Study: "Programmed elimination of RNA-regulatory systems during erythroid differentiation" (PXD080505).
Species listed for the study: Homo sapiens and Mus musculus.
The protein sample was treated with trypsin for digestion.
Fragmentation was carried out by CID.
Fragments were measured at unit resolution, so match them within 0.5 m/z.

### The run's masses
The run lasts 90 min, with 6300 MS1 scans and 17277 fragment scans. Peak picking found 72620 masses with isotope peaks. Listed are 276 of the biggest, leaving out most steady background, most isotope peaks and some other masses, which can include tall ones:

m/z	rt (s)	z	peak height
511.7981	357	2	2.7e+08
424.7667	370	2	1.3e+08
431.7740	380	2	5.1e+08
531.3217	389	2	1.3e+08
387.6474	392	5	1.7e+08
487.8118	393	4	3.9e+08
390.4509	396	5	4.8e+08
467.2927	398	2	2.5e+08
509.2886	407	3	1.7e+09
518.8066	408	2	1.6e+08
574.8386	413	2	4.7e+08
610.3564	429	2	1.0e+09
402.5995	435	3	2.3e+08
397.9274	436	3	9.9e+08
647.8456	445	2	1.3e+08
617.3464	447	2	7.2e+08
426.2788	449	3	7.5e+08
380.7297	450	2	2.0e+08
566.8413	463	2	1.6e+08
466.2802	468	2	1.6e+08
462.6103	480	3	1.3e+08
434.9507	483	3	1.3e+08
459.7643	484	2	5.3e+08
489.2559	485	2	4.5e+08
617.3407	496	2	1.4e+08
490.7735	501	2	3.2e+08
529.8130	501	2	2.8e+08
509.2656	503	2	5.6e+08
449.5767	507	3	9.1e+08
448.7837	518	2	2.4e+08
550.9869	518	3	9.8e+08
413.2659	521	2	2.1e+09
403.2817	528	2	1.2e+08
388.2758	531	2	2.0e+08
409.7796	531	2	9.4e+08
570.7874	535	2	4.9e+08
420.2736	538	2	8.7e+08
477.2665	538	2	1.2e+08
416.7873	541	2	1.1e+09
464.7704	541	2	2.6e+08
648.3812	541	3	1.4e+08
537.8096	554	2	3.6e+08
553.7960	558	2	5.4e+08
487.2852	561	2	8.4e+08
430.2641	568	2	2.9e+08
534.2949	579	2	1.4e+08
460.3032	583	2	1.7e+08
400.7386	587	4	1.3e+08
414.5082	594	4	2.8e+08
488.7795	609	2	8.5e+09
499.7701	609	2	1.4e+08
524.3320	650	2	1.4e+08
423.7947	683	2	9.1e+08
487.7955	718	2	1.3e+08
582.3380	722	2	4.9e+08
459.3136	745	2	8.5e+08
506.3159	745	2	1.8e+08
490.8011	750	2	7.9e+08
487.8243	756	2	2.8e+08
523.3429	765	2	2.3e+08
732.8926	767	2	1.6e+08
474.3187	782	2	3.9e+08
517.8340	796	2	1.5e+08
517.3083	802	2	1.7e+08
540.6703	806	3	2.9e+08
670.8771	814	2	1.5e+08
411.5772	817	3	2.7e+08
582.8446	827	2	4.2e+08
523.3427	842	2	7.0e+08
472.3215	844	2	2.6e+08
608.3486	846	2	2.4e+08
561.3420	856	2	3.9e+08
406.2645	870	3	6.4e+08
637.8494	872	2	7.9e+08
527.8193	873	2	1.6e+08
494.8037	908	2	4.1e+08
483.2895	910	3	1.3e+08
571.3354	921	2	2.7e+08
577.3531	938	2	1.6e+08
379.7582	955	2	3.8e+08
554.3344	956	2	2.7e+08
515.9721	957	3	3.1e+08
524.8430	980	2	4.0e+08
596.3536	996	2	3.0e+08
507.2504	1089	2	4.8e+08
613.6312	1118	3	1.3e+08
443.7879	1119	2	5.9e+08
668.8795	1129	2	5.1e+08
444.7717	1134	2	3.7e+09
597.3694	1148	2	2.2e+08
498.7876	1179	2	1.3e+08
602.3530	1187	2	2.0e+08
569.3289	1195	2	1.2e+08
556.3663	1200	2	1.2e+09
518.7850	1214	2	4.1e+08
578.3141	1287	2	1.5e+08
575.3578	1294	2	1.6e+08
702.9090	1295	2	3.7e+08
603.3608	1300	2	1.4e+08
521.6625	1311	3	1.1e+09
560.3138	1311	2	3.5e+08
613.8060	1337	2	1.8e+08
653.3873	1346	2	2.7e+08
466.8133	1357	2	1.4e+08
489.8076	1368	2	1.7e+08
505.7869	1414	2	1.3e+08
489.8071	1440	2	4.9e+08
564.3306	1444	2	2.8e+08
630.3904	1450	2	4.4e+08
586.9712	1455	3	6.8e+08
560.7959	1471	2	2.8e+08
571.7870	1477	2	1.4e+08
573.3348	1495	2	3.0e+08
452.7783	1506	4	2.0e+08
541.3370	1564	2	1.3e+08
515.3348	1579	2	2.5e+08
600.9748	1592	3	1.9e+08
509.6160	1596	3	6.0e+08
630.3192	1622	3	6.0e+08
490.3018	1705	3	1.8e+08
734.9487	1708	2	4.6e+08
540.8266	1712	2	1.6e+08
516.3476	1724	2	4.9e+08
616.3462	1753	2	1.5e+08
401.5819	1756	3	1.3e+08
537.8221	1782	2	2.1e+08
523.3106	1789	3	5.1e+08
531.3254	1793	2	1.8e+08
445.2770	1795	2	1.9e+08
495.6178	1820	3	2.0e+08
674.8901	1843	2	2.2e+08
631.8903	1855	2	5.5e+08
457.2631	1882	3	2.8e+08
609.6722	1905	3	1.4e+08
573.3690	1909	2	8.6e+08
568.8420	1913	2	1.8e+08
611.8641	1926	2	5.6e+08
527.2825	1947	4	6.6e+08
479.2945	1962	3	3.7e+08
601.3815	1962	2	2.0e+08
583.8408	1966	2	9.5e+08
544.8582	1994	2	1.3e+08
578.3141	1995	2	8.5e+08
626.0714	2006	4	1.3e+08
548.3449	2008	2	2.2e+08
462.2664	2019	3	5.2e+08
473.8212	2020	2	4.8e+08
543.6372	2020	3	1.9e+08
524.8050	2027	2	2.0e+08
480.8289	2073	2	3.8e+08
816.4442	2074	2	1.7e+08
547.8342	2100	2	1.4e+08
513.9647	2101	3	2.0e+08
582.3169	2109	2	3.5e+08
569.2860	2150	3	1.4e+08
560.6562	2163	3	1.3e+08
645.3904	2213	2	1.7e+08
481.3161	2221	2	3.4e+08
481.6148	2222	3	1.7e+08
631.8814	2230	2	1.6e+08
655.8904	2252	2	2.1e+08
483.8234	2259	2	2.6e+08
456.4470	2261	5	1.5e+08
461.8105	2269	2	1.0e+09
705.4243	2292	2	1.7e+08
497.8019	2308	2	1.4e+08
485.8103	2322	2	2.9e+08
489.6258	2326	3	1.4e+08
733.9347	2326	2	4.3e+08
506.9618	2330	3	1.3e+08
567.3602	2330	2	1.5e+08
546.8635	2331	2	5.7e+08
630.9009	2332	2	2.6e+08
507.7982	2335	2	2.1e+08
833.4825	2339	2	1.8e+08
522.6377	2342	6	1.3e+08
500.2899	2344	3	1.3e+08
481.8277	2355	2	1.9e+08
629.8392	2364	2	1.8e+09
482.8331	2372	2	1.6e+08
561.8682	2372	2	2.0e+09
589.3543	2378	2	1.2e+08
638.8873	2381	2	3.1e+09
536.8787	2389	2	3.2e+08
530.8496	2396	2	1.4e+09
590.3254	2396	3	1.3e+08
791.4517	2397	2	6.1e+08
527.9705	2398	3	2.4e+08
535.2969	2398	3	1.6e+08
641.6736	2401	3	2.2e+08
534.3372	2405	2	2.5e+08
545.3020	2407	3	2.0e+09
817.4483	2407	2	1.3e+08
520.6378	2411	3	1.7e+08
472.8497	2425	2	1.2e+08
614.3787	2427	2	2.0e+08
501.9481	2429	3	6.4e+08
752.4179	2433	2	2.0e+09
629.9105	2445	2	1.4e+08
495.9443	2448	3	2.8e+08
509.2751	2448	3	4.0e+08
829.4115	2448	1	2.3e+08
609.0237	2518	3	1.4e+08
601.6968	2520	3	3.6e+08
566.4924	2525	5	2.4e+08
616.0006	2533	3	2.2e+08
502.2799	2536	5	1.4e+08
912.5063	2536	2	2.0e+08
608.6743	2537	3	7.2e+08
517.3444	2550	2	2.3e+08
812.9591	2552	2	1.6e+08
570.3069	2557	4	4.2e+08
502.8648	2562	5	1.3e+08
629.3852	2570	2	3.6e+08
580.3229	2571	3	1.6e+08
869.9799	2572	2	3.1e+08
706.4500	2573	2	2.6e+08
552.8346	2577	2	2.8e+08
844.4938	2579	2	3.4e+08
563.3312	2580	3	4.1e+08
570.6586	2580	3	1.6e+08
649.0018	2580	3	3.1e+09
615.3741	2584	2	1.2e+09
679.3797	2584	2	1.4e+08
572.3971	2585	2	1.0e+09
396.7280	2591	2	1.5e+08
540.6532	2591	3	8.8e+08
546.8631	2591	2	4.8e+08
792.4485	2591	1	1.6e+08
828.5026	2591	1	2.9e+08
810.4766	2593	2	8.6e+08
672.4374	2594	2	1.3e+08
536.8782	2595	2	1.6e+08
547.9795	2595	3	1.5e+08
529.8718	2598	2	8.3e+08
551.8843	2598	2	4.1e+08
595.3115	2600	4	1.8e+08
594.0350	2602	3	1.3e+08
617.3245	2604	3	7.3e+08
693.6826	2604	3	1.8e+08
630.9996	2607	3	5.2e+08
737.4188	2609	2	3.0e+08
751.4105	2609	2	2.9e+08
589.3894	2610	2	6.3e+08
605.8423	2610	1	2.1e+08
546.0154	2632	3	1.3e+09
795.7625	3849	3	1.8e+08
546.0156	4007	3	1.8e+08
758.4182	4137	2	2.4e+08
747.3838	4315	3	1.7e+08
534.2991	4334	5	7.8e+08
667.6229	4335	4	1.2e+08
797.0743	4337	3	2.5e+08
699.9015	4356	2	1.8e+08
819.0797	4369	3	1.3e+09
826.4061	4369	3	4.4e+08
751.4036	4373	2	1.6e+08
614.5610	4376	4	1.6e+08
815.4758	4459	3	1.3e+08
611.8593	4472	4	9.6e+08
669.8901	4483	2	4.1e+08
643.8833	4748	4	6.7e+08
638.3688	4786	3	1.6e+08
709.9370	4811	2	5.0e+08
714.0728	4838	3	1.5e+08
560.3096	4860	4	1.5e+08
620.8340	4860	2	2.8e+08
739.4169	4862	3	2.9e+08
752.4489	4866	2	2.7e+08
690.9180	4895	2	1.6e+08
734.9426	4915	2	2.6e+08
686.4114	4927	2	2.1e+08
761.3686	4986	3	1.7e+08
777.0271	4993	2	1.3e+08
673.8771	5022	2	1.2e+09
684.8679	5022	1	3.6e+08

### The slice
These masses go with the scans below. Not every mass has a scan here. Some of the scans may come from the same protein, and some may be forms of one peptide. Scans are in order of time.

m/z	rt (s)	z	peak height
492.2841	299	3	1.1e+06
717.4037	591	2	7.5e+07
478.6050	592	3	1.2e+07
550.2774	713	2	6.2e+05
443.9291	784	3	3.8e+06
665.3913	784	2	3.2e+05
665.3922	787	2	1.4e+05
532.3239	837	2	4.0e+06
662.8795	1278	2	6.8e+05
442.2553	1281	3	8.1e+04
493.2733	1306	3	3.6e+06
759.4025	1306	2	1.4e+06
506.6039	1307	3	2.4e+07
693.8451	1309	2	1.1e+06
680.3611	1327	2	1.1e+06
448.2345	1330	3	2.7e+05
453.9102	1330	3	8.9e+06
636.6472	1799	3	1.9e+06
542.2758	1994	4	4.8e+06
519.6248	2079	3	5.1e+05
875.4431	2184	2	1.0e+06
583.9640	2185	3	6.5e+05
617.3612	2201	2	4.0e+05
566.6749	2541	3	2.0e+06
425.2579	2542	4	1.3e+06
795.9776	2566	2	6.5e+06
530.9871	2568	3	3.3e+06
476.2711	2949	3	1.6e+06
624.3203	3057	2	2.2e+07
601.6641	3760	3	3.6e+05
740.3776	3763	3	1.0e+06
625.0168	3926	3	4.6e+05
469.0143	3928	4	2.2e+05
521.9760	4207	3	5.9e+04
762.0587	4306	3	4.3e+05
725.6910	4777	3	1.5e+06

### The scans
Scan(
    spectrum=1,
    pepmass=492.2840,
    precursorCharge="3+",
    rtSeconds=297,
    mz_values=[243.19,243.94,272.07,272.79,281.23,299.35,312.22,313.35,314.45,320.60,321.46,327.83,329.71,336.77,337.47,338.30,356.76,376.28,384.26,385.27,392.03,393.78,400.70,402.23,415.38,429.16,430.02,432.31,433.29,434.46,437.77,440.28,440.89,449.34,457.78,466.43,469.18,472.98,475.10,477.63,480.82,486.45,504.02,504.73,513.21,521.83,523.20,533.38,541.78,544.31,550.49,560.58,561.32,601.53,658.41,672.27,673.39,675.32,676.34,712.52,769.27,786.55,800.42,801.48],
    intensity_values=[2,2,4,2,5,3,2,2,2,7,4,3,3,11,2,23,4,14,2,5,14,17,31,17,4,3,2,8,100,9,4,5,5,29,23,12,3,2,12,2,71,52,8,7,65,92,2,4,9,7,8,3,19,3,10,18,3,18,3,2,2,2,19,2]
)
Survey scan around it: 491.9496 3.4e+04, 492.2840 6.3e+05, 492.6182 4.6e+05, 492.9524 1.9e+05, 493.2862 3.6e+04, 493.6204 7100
Sequences that fit:
#1 [TMT6plex]-GTRAPSDQGK[TMT6plex] (98%)
Ions assigned: 433.29 is y2, 521.83 is b8^2+, 486.45 is prec-H2O^3+, 400.70 is b6^2+, 561.32 is y3, 376.28 is y1, 466.43 is y7^2+, 658.41 is y4-H2O, 434.46 is y2 13C, 541.78 is b9-NH3^2+ or b9-H2O^2+, 356.76 is b5^2+, 712.52 is b5

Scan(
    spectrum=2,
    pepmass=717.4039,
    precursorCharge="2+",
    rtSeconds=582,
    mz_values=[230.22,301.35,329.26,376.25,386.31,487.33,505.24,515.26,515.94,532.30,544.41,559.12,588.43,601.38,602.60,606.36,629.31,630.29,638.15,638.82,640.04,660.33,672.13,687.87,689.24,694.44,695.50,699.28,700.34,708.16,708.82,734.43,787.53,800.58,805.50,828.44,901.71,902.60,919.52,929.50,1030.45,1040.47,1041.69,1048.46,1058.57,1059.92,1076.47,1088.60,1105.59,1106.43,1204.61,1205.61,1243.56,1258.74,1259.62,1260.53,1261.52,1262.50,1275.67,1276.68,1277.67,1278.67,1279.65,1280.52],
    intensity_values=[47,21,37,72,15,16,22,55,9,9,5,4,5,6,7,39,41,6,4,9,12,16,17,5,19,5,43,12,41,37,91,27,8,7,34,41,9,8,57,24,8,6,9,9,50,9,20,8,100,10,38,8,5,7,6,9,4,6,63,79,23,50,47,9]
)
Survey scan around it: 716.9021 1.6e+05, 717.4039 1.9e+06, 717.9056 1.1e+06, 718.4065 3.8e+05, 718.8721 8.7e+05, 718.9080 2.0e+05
Sequences that fit:
#1 [TMT6plex]-VGENAQTEK[TMT6plex] (99%)
Ions assigned: 1105.59 is y8, 708.82 is prec-H2O^2+, 376.25 is y1, 919.52 is y6, 515.26 is b3, 1058.57 is b8, 629.31 is b4, 828.44 is b6, 700.34 is b5, 606.36 is y3, 329.26 is b1, 805.50 is y5, 734.43 is y4, 929.50 is b7, 505.24 is y2, 301.35 is a1, 487.33 is a3 or y2-H2O, 386.31 is b2, 1106.43 is y8 13C, 1048.46 is y7, 515.94 is y7-H2O^2+, 787.53 is y5-H2O, 1088.60 is y8-NH3, 601.38 is a4, 630.29 is b4 13C, 1040.47 is b8-H2O, 544.41 is y8-H2O^2+, 588.43 is y3-H2O

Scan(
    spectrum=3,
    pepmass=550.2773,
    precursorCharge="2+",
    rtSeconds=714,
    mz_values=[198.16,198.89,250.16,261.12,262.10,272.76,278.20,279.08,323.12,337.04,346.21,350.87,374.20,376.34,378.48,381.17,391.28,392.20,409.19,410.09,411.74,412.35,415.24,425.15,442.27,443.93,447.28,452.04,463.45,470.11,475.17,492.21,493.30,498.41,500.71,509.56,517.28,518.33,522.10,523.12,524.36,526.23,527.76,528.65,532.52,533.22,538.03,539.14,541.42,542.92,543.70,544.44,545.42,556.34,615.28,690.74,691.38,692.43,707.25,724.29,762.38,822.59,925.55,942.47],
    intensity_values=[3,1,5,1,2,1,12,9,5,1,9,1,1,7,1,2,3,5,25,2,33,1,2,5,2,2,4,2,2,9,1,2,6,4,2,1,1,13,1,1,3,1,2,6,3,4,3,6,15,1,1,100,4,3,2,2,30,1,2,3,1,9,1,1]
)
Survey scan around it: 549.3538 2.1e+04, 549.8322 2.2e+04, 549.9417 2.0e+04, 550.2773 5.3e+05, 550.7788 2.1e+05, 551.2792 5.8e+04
Sequences that fit:
#1 NYMM[Oxidation]PAK[TMT6plex] (99%)
Ions assigned: 544.44 is y3, 411.74 is y5^2+, 691.38 is y4, 409.19 is b3, 541.42 is prec-H2O^2+, 278.20 is b2, 346.21 is y4^2+, 822.59 is y5, 376.34 is y1, 539.14 is b4-NH3, 493.30 is y6^2+, 392.20 is b3-NH3, 250.16 is a2, 447.28 is y2, 545.42 is y3 13C, 391.28 is b3-H2O, 724.29 is b6, 556.34 is b4, 381.17 is a3, 410.09 is b3 13C, 692.43 is y4 13C

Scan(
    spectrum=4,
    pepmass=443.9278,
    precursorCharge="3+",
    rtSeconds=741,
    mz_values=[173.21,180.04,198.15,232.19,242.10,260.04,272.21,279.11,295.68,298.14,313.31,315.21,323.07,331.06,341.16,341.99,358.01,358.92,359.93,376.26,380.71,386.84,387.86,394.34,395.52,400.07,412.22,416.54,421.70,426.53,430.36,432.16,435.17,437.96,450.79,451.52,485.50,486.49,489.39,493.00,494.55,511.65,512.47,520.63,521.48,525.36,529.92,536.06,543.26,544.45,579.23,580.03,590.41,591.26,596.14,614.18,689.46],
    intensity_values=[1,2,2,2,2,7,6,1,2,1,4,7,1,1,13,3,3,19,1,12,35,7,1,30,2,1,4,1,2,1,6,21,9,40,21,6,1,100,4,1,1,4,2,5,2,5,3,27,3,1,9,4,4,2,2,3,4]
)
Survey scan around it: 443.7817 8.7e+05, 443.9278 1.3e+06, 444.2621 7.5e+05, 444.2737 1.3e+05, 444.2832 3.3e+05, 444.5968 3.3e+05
Sequences that fit:
#1 DGSVAIASK[TMT6plex]PR (99%)
Ions assigned: 486.49 is y7^2+, 437.96 is prec-H2O^3+, 394.34 is y5^2+, 536.06 is y8^2+, 450.79 is y6^2+, 358.92 is y4^2+ or b4, 341.16 is b4-H2O, 579.23 is y9^2+, 260.04 is b3, 430.36 is b5, 412.22 is b5-H2O, 529.92 is b9^2+, 543.26 is b6, 614.18 is b7, 242.10 is b3-H2O, 544.45 is b6 13C

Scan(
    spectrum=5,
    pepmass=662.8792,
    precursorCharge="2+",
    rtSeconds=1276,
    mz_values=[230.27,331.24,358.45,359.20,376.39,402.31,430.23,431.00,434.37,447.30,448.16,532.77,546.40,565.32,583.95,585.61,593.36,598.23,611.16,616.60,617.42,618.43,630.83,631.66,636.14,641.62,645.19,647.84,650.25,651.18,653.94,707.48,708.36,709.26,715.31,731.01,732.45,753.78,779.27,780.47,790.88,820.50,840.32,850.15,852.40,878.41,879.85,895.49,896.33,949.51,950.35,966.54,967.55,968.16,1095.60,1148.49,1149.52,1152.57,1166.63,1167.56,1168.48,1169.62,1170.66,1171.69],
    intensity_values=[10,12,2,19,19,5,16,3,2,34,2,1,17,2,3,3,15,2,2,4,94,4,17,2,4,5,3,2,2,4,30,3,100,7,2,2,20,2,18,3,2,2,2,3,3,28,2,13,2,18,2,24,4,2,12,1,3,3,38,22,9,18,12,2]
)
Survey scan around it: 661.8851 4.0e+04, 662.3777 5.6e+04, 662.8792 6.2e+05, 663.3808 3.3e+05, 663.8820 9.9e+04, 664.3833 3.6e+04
Sequences that fit:
#1 [TMT6plex]-EAYDAVAK[TMT6plex] (99%)
Ions assigned: 708.36 is b4, 617.42 is y4, 447.30 is y2, 653.94 is prec-H2O^2+, 878.41 is b6, 966.54 is y7, 732.45 is y5, 359.20 is b1, 376.39 is y1, 779.27 is b5, 949.51 is b7, 546.40 is y3, 430.23 is b2, 593.36 is b3, 895.49 is y6, 331.24 is a1, 709.26 is b4 13C, 402.31 is a2, 967.55 is y7 13C, 618.43 is y4 13C, 448.16 is y2 13C, 565.32 is a3, 950.35 is b7 13C, 896.33 is y6 13C

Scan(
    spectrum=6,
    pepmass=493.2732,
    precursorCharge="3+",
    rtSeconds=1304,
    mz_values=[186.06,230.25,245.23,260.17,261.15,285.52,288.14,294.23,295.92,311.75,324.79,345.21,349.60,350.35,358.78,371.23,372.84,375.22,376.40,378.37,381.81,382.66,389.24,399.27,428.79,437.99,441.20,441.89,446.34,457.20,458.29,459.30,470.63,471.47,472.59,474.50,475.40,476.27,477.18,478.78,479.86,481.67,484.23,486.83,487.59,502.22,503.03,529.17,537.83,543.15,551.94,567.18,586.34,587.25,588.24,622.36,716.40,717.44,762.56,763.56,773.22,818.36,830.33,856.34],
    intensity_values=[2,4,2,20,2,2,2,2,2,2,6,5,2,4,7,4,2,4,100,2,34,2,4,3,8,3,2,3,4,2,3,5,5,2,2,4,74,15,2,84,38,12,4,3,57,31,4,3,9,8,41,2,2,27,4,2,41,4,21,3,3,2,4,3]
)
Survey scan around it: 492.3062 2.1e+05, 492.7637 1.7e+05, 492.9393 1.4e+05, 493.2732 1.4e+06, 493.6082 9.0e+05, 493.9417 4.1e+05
Sequences that fit:
#1 [TMT6plex]-DNQEGT[Dehydrated]FVK[TMT6plex] (90%)
Ions assigned: 376.40 is y1, 475.40 is y2, 487.59 is prec-H2O^3+, 716.40 is b4, 551.94 is b8^2+, 381.81 is y5^2+, 502.22 is b7^2+, 587.25 is b3, 762.56 is y5, 476.27 is y2 13C, 543.15 is b8-H2O^2+, 428.79 is b6^2+, 358.78 is b4^2+, 345.21 is b1, 459.30 is b2, 717.44 is b4 13C, 588.24 is b3 13C, 446.34 is y6^2+, 763.56 is y5 13C, 311.75 is y3^2+

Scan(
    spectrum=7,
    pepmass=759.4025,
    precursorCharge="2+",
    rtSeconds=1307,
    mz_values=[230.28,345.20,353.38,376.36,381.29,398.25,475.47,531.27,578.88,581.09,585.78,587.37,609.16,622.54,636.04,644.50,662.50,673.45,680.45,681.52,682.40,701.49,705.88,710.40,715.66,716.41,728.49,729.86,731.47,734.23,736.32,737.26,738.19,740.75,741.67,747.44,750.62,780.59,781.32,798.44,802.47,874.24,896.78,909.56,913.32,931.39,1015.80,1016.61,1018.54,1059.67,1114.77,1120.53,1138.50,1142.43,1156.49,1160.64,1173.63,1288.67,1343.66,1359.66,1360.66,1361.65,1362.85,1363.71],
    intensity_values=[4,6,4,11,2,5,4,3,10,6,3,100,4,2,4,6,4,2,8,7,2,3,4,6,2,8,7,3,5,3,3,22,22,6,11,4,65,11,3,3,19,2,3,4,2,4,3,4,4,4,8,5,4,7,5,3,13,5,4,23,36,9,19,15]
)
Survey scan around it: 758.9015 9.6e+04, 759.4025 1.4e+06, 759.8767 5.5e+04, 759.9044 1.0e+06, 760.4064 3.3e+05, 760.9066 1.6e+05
Relative to scan 6, the neutral mass is about 39.99 Da heavier. Shared peaks include scan 6's b1, b3, y1 and y2.
Sequences that fit:
#1 [TMT6plex]-DNQEGTFVK[TMT6plex], carrying a sodium ion in place of a proton (+21.982 Da) at an undetermined site (90%)
Ions assigned: 587.37 is b3, 750.62 is prec-H2O^2+, 1173.63 is y8, 780.59 is y5, 376.36 is y1, 1142.43 is b8, 710.40 is a4, 345.20 is b1, 1059.67 is y7, 475.47 is y2, 622.54 is y3

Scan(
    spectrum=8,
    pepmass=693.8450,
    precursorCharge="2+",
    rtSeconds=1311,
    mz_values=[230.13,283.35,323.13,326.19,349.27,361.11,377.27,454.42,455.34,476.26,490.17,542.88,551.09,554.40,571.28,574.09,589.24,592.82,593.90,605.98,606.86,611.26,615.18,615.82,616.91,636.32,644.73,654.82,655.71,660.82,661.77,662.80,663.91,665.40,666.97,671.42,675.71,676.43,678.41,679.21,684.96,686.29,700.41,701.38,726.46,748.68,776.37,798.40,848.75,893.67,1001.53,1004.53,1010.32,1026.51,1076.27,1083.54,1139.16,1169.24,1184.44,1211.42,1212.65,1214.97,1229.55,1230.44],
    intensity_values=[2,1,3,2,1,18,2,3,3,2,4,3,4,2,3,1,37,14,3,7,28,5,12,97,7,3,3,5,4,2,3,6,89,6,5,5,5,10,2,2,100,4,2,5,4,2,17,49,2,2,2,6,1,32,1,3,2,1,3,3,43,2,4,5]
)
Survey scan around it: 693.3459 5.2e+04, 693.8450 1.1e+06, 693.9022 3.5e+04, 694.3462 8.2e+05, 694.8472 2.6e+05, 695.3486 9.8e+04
Sequences that fit:
#1 [TMT6plex]-FVGQDVEGER with a sodium ion in place of a proton (+21.982 Da) (unlocalised) (90%)
Ions assigned: 684.96 is prec-H2O^2+, 798.40 is b5, 1212.65 is b9, 589.24 is y5, 1026.51 is b7, 361.11 is y3, 490.17 is y4, 726.46 is y6, 571.28 is y5-H2O, 1083.54 is b8, 476.26 is b2, 377.27 is b1, 349.27 is a1

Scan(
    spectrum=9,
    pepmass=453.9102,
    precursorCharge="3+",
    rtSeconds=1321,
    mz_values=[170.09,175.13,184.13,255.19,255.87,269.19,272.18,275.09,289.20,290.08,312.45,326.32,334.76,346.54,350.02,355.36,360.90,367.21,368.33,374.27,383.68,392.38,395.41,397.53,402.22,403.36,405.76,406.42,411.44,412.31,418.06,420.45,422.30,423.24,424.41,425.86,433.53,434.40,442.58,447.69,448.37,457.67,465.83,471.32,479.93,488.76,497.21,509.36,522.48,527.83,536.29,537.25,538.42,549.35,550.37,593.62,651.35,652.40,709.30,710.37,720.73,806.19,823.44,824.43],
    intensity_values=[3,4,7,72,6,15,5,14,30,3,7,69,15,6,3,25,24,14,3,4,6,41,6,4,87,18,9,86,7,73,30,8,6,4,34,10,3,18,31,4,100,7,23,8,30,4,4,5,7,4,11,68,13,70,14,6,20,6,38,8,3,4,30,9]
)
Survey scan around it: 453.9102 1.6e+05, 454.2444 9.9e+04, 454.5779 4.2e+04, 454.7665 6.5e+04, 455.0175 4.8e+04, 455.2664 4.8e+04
Sequences that fit:
#1 [TMT6plex]-HGINC[Carbamidomethyl]FINR (99%)
Ions assigned: 402.22 is y3, 406.42 is b5^2+, 412.31 is y6^2+, 549.35 is y4, 326.32 is b4^2+, 537.25 is b3, 709.30 is y5, 479.93 is b6^2+, 289.20 is y2, 823.44 is y6, 355.36 is y5^2+, 651.35 is b4, 403.36 is y3 13C, 269.19 is b3^2+, 367.21 is b1, 275.09 is y4^2+, 550.37 is y4 13C, 538.42 is b3 13C, 536.29 is b7^2+, 824.43 is y6 13C, 710.37 is y5 13C, 184.13 is b1^2+, 652.40 is b4 13C, 509.36 is a3, 497.21 is y8^2+, 175.13 is y1, 368.33 is b1 13C

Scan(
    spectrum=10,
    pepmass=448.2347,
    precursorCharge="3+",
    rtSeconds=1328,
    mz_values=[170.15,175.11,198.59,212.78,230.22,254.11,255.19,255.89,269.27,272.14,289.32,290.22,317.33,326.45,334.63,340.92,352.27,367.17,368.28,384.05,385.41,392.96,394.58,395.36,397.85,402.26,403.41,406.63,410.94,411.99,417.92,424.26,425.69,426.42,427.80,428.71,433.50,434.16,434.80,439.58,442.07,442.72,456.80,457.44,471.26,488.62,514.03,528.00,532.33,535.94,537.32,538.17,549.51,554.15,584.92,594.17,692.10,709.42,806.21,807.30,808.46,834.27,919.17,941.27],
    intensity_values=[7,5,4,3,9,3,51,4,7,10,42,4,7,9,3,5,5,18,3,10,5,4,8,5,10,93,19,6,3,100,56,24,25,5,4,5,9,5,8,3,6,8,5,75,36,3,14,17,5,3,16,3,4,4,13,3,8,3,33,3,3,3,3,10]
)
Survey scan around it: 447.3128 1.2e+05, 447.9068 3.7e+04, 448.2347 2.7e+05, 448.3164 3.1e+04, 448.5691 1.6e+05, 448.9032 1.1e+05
Against scan 9, the neutral mass is about 17.03 Da lighter. The peaks in common include that scan's b1, b3, y1, y2, y3 and y5. Moved by the same mass, divided by the ion's charge: that scan's b5^2+ to 397.85, b6^2+ to 471.26, b7^2+ to 528.00, y6 to 806.21.
Sequences that fit:
#1 [TMT6plex]-HGIN[Ammonia-loss]C[Carbamidomethyl]FINR (90%)
Ions assigned: 402.26 is y3, 289.32 is y2, 471.26 is b6^2+, 806.21 is y6, 424.26 is b2, 403.41 is y3 13C, 367.17 is b1, 528.00 is b7^2+, 537.32 is b3, 584.92 is b8^2+, 272.14 is y2-NH3, 397.85 is b5^2+, 175.11 is y1, 538.17 is b3 13C, 807.30 is y6 13C, 368.28 is b1 13C, 709.42 is y5

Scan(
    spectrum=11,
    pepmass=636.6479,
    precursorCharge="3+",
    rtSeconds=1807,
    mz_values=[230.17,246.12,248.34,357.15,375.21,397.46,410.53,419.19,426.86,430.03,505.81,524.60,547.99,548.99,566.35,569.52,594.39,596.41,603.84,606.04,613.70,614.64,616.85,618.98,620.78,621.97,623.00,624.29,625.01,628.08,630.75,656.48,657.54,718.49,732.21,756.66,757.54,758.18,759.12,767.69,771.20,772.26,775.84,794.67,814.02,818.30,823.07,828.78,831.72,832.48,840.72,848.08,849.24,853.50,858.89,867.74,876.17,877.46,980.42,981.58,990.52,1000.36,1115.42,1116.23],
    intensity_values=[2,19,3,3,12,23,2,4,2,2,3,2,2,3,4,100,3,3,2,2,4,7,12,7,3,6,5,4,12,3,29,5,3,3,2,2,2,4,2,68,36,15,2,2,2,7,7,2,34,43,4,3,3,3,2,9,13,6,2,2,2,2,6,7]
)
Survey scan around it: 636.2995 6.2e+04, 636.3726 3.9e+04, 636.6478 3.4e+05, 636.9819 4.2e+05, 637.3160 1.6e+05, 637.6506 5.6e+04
Sequences that fit:
#1 [TMT6plex]-EALLSSAVDHGSDEAR with a sodium ion in place of a proton (+21.982 Da); the site is not settled (90%)
Ions assigned: 767.69 is b13^2+, 831.72 is b14^2+, 630.75 is prec-H2O^3+, 397.46 is y7^2+, 246.12 is y2, 375.21 is y3, 867.74 is b15^2+, 656.48 is b4, 357.15 is y3-H2O

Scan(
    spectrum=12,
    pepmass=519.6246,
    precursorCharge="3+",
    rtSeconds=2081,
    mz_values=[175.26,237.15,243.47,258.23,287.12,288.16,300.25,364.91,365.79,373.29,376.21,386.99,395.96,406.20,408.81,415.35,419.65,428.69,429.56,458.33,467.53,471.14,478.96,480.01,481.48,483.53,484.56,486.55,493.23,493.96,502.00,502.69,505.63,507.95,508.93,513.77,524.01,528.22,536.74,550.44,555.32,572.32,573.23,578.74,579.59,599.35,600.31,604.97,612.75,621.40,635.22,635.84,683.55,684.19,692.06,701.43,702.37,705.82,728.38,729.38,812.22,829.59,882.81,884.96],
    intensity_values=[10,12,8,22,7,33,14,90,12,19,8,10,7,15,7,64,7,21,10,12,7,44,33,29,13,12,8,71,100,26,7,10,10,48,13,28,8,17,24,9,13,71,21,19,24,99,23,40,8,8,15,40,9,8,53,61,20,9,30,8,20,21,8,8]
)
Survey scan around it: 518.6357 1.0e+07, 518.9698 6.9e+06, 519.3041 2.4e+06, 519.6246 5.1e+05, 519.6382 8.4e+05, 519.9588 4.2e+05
Sequences that fit:
#1 [TMT6plex]-NAALEQENGLLR (99%)
Ions assigned: 493.23 is b7^2+, 599.35 is b4, 572.32 is y5, 415.35 is y7^2+ or b2, 701.43 is y6, 692.06 is b11^2+, 288.16 is y2, 728.38 is b5, 513.77 is prec-H2O^3+, 600.31 is b4 13C, 573.23 is y5 13C, 829.59 is y7, 428.69 is b6^2+, 702.37 is y6 13C, 578.74 is b9^2+, 555.32 is y5-NH3, 458.33 is y4, 175.26 is y1, 550.44 is b8^2+, 729.38 is b5 13C, 419.65 is b6-H2O^2+

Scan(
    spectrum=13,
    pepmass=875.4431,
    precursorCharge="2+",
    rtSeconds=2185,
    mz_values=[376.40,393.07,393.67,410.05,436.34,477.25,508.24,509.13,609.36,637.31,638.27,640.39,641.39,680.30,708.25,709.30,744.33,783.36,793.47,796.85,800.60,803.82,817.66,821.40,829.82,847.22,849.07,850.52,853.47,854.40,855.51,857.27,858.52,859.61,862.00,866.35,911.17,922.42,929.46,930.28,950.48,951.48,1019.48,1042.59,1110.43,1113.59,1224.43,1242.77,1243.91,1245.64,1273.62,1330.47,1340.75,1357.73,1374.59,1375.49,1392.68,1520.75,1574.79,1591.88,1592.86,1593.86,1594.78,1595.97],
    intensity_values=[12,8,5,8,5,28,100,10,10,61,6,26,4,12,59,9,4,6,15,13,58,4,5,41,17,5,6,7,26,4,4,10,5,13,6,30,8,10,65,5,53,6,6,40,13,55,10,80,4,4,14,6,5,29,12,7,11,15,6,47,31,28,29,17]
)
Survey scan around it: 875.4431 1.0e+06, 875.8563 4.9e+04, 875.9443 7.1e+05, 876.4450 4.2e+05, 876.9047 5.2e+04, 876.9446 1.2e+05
Sequences that fit:
#1 [TMT6plex]-YDEAIEC[Carbamidomethyl]YTK[TMT6plex] (99%)
Ions assigned: 508.24 is b2, 1242.77 is y8, 929.46 is y5, 637.31 is b3, 708.25 is b4, 800.60 is y4, 1113.59 is y7, 950.48 is b6, 821.40 is b5, 1042.59 is y6, 866.35 is prec-H2O^2+, 1357.73 is y9, 477.25 is y2, 640.39 is y3, 793.47 is a5, 1273.62 is b8, 1110.43 is b7, 376.40 is y1, 1374.59 is b9, 680.30 is a4, 509.13 is b2 13C, 609.36 is a3, 709.30 is b4 13C, 1375.49 is b9 13C, 951.48 is b6 13C, 783.36 is y4-NH3, 638.27 is b3 13C, 930.28 is y5 13C, 1340.75 is y9-NH3, 1245.64 is a8, 641.39 is y3 13C, 1243.91 is y8 13C

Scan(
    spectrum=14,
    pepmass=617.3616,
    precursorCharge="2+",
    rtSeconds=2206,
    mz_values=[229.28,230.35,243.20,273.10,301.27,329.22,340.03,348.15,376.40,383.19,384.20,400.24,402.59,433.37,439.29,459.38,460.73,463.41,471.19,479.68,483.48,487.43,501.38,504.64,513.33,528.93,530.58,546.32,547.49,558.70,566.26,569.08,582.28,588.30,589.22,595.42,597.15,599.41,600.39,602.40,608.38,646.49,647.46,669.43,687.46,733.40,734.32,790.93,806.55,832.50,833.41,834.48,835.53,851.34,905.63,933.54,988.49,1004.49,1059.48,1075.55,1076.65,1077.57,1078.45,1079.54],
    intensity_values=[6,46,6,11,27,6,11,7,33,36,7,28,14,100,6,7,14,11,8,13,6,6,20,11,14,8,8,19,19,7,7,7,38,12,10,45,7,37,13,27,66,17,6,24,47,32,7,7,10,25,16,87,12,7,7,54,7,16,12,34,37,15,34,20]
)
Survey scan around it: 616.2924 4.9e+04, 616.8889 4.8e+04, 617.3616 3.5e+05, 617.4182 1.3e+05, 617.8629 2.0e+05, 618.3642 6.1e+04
Sequences that fit:
#1 [TMT6plex]-ATVSVFPGAR (99%)
Ions assigned: 834.48 is b6, 608.38 is prec-H2O^2+, 933.54 is y9, 687.46 is b5, 383.19 is y4-NH3, 733.40 is y7, 400.24 is y4, 301.27 is b1, 832.50 is y8, 669.43 is b5-H2O, 501.38 is b3, 646.49 is y6, 833.41 is y8 13C, 588.30 is b4, 835.53 is b6 13C, 273.10 is a1, 806.55 is a6, 734.32 is y7 13C, 988.49 is b8, 647.46 is y6 13C, 483.48 is b3-H2O, 229.28 is y2-NH3

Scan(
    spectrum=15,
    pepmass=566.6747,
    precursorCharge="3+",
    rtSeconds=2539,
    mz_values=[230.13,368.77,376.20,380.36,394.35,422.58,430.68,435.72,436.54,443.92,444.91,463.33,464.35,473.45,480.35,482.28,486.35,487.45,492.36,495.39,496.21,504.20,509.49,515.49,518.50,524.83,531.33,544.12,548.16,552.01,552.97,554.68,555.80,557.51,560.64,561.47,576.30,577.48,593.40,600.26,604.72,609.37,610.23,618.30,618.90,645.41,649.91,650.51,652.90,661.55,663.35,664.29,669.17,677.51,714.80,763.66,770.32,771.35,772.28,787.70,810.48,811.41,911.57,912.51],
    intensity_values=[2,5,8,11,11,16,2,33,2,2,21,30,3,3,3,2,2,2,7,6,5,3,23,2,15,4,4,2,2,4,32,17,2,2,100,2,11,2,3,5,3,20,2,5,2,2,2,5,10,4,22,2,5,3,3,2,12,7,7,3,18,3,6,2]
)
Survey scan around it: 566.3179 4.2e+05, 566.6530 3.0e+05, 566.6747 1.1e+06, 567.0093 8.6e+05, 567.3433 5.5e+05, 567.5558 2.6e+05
Sequences that fit:
#1 [TMT6plex]-LHLGHTFSLSK[TMT6plex] (99%)
Ions assigned: 560.64 is prec-H2O^3+, 435.72 is b6-H2O^2+, 552.97 is b8-H2O^2+ or y8^2+, 463.33 is y2, 509.49 is b7-H2O^2+, 663.35 is y4, 444.91 is b6^2+, 609.37 is b9-H2O^2+, 810.48 is y5, 518.50 is b7^2+, 394.35 is b5^2+, 576.30 is y3, 652.90 is b10-H2O^2+, 376.20 is y1, 911.57 is y6, 618.30 is b9^2+, 650.51 is b4, 524.83 is y7^2+, 593.40 is b3, 480.35 is b2, 811.41 is y5 13C, 464.35 is y2 13C, 577.48 is y3 13C, 664.29 is y4 13C, 912.51 is y6 13C

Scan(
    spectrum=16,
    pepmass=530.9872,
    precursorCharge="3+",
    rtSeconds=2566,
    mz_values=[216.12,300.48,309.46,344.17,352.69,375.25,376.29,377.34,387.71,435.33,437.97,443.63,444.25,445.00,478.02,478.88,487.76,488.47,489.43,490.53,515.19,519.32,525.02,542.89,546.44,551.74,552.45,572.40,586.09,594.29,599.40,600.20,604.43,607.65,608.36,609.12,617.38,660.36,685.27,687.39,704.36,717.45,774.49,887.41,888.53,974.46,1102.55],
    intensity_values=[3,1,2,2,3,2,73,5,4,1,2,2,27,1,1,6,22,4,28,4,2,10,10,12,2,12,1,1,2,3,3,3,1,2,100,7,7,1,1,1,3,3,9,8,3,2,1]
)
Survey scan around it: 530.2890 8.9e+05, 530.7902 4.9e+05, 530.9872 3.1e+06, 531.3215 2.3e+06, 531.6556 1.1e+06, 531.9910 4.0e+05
Sequences that fit:
#1 [TMT6plex]-DASTLGLSQIK[TMT6plex] (99%)
Ions assigned: 608.36 is b10^2+, 376.29 is y1, 489.43 is y2, 444.25 is b7^2+, 487.76 is b8^2+, 551.74 is b9^2+, 542.89 is b9-H2O^2+, 525.02 is prec-H2O^3+, 774.49 is b6, 887.41 is b7, 617.38 is y3, 478.88 is b8-H2O^2+, 377.34 is y1 13C, 387.71 is b6^2+, 490.53 is y2 13C, 704.36 is y4, 717.45 is b5, 352.69 is y4^2+, 888.53 is b7 13C, 437.97 is y6^2+, 974.46 is b8, 1102.55 is b9

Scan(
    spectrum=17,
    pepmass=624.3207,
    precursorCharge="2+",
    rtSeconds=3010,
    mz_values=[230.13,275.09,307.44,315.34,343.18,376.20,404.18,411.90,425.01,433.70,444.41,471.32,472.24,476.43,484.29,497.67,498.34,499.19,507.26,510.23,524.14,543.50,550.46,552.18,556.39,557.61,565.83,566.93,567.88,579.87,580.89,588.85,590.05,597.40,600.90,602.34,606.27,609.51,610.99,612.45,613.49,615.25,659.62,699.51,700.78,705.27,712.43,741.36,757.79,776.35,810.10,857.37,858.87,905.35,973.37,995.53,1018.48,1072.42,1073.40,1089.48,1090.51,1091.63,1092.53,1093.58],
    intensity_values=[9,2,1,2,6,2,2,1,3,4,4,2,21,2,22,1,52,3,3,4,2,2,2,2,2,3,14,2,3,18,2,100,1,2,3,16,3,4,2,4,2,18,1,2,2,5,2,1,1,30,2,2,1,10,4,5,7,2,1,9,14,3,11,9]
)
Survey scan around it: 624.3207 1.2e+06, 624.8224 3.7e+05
Sequences that fit: none found

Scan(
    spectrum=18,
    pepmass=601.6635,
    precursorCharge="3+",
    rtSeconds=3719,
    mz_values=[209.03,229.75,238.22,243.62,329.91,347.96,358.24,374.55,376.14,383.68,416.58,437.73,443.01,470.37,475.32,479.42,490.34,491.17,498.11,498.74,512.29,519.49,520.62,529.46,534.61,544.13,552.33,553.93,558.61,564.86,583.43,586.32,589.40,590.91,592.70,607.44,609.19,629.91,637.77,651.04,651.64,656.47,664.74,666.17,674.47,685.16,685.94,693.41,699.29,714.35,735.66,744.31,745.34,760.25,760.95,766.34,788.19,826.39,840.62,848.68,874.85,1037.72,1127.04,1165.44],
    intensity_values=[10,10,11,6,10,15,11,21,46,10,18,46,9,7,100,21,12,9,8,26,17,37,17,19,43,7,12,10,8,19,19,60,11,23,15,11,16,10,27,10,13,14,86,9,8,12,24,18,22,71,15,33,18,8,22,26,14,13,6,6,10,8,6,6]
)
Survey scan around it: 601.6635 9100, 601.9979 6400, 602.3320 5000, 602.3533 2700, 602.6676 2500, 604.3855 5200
Sequences that fit:
#1 [TMT6plex]-SSPEMLYQYVK[TMT6plex] (99%)
Ions assigned: 475.32 is y2, 664.74 is b9^2+, 714.35 is b10^2+, 376.14 is y1, 437.73 is b6^2+, 519.49 is b7^2+, 744.31 is y10^2+, 766.34 is y4, 583.43 is b8^2+, 651.64 is y8^2+, 358.24 is y1-H2O, 238.22 is y2^2+, 383.68 is y4^2+, 1165.44 is b8

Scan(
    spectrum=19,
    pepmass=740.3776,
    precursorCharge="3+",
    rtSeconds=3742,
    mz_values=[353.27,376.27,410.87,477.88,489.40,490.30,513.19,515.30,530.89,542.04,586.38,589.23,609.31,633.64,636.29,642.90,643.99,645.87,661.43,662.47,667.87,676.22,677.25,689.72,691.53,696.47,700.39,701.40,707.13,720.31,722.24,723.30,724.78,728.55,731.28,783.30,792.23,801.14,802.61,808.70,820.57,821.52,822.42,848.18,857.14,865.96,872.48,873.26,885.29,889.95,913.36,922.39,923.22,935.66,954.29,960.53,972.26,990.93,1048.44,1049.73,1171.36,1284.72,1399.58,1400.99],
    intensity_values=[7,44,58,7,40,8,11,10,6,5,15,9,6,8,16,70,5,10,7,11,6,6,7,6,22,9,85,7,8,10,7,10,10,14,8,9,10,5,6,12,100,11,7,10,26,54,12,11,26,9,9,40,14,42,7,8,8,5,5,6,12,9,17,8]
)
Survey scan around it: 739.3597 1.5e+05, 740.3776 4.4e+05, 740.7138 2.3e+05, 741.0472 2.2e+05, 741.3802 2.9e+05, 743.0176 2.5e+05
Sequences that fit:
#1 SHSEPAEFSAQLDPSFIK[TMT6plex] (99%)
Ions assigned: 820.57 is y5, 700.39 is b13^2+, 642.90 is b12^2+, 410.87 is y5^2+, 865.96 is b16^2+, 376.27 is y1, 935.66 is y6, 489.40 is y2, 922.39 is b17^2+, 885.29 is b8, 691.53 is b13-H2O^2+, 1399.58 is b13, 636.29 is y3, 586.38 is b11^2+, 1171.36 is b11, 821.52 is y5 13C, 513.19 is b10-H2O^2+, 723.30 is y4, 792.23 is b15^2+, 720.31 is b7-H2O, 1284.72 is b12, 913.36 is b17-H2O^2+, 889.95 is y14^2+, 783.30 is b15-H2O^2+, 972.26 is b9, 490.30 is y2 13C, 477.88 is b9-H2O^2+, 667.87 is y10^2+, 609.31 is b6, 802.61 is y5-H2O, 1048.44 is y7

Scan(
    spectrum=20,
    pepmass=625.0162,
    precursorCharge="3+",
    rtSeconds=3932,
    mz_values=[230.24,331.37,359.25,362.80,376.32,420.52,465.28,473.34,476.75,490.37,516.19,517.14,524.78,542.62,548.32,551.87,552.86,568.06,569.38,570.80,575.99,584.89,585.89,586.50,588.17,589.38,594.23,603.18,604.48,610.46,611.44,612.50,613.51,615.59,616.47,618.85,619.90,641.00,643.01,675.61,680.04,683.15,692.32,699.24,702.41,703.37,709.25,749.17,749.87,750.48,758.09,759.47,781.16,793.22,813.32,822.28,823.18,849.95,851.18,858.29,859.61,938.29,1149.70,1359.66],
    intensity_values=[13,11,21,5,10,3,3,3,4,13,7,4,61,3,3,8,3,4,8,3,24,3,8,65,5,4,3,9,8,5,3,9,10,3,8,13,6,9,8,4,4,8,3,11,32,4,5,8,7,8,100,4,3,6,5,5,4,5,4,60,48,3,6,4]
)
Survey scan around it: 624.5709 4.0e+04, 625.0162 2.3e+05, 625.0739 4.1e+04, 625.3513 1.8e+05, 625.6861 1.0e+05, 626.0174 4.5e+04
Sequences that fit:
#1 [TMT6plex]-EPHGWVVDLVNK[TMT6plex] + a sodium ion in place of a proton (+21.982 Da) (site open) (90%)
Ions assigned: 758.09 is y11^2+, 586.50 is b8^2+, 702.41 is y4, 359.25 is b1, 490.37 is y2, 331.37 is a1, 376.32 is y1, 612.50 is y8^2+, 641.00 is y9^2+, 643.01 is b9^2+, 749.17 is y11-H2O^2+ or b11^2+, 703.37 is y4 13C, 692.32 is b10^2+, 420.52 is y5^2+

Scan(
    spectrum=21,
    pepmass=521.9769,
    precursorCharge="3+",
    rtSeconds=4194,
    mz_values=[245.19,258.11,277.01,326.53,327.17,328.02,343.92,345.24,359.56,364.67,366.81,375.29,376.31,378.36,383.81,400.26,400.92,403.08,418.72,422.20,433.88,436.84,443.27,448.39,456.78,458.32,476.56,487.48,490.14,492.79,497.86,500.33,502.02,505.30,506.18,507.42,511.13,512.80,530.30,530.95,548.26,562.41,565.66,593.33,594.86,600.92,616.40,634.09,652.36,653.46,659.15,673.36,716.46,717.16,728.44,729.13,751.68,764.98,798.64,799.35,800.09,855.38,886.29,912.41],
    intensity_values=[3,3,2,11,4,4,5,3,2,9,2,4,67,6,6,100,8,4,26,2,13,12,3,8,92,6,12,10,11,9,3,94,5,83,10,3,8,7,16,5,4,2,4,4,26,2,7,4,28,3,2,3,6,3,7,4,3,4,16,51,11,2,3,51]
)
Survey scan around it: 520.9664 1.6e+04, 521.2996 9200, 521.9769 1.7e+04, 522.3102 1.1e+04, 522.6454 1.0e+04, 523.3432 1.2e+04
Sequences that fit:
#1 [TMT6plex]-GEQALALFEK[TMT6plex] (99%)
Ions assigned: 400.26 is b6^2+, 456.78 is b7^2+, 505.30 is y2, 376.31 is y1, 799.35 is b6, 912.41 is b7, 652.36 is y3, 418.72 is y5^2+, 594.86 is b9^2+, 530.30 is b8^2+, 326.53 is y3^2+, 506.18 is y2 13C, 364.67 is b5^2+, 728.44 is b5, 653.46 is y3 13C

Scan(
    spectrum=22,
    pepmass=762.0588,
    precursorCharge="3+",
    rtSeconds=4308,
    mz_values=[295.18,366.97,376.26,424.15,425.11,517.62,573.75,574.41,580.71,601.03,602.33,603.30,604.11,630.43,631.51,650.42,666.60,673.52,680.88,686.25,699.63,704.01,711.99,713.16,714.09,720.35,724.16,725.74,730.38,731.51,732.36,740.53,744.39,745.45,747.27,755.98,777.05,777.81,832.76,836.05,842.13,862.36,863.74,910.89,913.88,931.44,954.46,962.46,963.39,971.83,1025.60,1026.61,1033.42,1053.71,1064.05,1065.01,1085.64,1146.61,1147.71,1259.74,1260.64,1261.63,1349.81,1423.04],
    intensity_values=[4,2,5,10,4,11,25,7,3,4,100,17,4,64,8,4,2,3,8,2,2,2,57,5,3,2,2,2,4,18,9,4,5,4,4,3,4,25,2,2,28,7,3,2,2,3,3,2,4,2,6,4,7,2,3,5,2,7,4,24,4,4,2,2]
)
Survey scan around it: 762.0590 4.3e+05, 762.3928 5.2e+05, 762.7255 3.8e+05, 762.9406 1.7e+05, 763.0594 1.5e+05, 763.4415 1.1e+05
Sequences that fit:
#1 [TMT6plex]-NM[Oxidation]IDAGDALIYMEPEK[TMT6plex] (99%)
Ions assigned: 602.33 is y3, 630.43 is b10^2+, 711.99 is b11^2+, 842.13 is b13^2+, 573.75 is b9^2+, 777.81 is b12^2+, 1259.74 is b10, 731.51 is y4, 603.30 is y3 13C, 517.62 is b8^2+, 424.15 is b6^2+, 732.36 is y4 13C, 1146.61 is b9, 862.36 is y5, 1033.42 is b8, 1025.60 is y6, 376.26 is y1, 1026.61 is y6 13C, 1260.64 is b10 13C, 1147.71 is b9 13C, 962.46 is b7

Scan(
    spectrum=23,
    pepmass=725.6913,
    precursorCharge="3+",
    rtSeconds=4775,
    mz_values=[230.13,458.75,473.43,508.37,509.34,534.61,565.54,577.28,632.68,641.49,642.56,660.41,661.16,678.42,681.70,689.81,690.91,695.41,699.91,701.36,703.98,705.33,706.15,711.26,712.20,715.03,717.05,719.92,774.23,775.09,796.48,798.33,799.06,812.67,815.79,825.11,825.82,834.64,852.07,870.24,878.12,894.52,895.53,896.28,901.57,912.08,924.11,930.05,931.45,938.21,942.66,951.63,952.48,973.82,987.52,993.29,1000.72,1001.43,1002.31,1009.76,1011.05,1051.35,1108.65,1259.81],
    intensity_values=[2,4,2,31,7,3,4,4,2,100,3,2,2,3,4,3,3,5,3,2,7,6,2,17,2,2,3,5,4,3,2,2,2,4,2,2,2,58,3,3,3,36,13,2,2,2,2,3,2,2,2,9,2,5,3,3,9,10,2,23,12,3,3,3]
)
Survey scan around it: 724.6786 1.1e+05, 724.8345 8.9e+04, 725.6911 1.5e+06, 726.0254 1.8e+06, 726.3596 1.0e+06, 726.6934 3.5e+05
Sequences that fit:
#1 [TMT6plex]-SFITTDVNPYYDSFVR + a sodium ion in place of a proton (+21.982 Da) (site open) (40%)
Ions assigned: 641.49 is y10^2+, 834.64 is b12^2+, 894.52 is b6, 508.37 is y4, 895.53 is b6 13C, 1001.43 is b15^2+, 951.63 is b14^2+, 509.34 is y4 13C, 577.28 is b3, 678.42 is b4, 878.12 is b13^2+, 930.05 is y15^2+, 660.41 is b4-H2O

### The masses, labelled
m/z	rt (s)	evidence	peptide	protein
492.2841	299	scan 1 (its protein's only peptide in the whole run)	[TMT6plex]-GTRAPSDQGK[TMT6plex]	CRACDL (rests on one peptide)
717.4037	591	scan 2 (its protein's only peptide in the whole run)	[TMT6plex]-VGENAQTEK[TMT6plex]	Rhd (rests on one peptide)
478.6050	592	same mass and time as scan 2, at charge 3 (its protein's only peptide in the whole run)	[TMT6plex]-VGENAQTEK[TMT6plex]	Rhd (rests on one peptide)
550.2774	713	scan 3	NYMM[Oxidation]PAK[TMT6plex]	Lars1
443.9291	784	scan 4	DGSVAIASK[TMT6plex]PR	Oxct1
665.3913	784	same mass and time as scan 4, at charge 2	DGSVAIASK[TMT6plex]PR	Oxct1
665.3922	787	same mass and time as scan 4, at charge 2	DGSVAIASK[TMT6plex]PR	Oxct1
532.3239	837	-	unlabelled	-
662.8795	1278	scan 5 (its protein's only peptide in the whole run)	[TMT6plex]-EAYDAVAK[TMT6plex]	Zc3h7a (rests on one peptide)
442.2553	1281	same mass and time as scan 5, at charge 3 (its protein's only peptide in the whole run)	[TMT6plex]-EAYDAVAK[TMT6plex]	Zc3h7a (rests on one peptide)
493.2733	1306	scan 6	[TMT6plex]-DNQEGT[Dehydrated]FVK[TMT6plex]	Blmh
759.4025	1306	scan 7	[TMT6plex]-DNQEGTFVK[TMT6plex] plus a sodium ion in place of a proton (+21.982 Da), site not determined	Blmh
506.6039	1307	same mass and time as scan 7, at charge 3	[TMT6plex]-DNQEGTFVK[TMT6plex] plus a sodium ion in place of a proton (+21.982 Da), site not determined	Blmh
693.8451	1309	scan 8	[TMT6plex]-FVGQDVEGER, carrying a sodium ion in place of a proton (+21.982 Da) at an undetermined site	Ctps1
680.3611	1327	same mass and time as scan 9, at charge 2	[TMT6plex]-HGINC[Carbamidomethyl]FINR	Cct2
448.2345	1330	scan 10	[TMT6plex]-HGIN[Ammonia-loss]C[Carbamidomethyl]FINR	Cct2
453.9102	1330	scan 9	[TMT6plex]-HGINC[Carbamidomethyl]FINR	Cct2
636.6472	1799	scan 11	[TMT6plex]-EALLSSAVDHGSDEAR with a sodium ion in place of a proton (+21.982 Da) (unlocalised)	Cct2
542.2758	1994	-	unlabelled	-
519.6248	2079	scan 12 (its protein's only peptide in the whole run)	[TMT6plex]-NAALEQENGLLR	Tsc22d4 (rests on one peptide)
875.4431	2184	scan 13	[TMT6plex]-YDEAIEC[Carbamidomethyl]YTK[TMT6plex]	Rpap3
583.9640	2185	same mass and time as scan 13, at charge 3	[TMT6plex]-YDEAIEC[Carbamidomethyl]YTK[TMT6plex]	Rpap3
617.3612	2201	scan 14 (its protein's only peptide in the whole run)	[TMT6plex]-ATVSVFPGAR	Carm1 (rests on one peptide)
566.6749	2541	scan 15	[TMT6plex]-LHLGHTFSLSK[TMT6plex]	Lars1
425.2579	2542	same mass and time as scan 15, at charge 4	[TMT6plex]-LHLGHTFSLSK[TMT6plex]	Lars1
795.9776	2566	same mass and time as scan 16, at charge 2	[TMT6plex]-DASTLGLSQIK[TMT6plex]	Birc6
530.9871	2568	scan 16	[TMT6plex]-DASTLGLSQIK[TMT6plex]	Birc6
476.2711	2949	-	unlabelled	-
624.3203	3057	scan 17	unlabelled	-
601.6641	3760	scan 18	[TMT6plex]-SSPEMLYQYVK[TMT6plex]	Rpap3
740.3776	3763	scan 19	SHSEPAEFSAQLDPSFIK[TMT6plex]	Mpst
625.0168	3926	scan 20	[TMT6plex]-EPHGWVVDLVNK[TMT6plex] and a sodium ion in place of a proton (+21.982 Da), position not fixed by the fragments	Usp24
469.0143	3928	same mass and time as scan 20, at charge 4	[TMT6plex]-EPHGWVVDLVNK[TMT6plex] with a sodium ion in place of a proton (+21.982 Da) (unlocalised)	Usp24
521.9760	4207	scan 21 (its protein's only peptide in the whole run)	[TMT6plex]-GEQALALFEK[TMT6plex]	Ccdc186 (rests on one peptide)
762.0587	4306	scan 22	[TMT6plex]-NM[Oxidation]IDAGDALIYMEPEK[TMT6plex]	Lars1
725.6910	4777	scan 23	[TMT6plex]-SFITTDVNPYYDSFVR with a sodium ion in place of a proton (+21.982 Da) (unlocalised) (only a guess)	Lars1, if the peptide is right

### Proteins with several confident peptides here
- Scans 3, 15 and 22: 3 peptides of Leucine--tRNA ligase, cytoplasmic (Lars1, Q8BMJ2). These scans cover residues 61-71, 499-514 and 917-923 of its 1178 residues. Scan 23 may belong here too.
- Scans 9, 10 and 11: 2 peptides of T-complex protein 1 subunit beta (Cct2, P80314). These scans cover residues 139-154 and 285-293 of its 535 residues.
- Scans 13 and 18: 2 peptides of RNA polymerase II-associated protein 3 (Rpap3, Q9D706). These scans cover residues 150-159 and 556-566 of its 660 residues.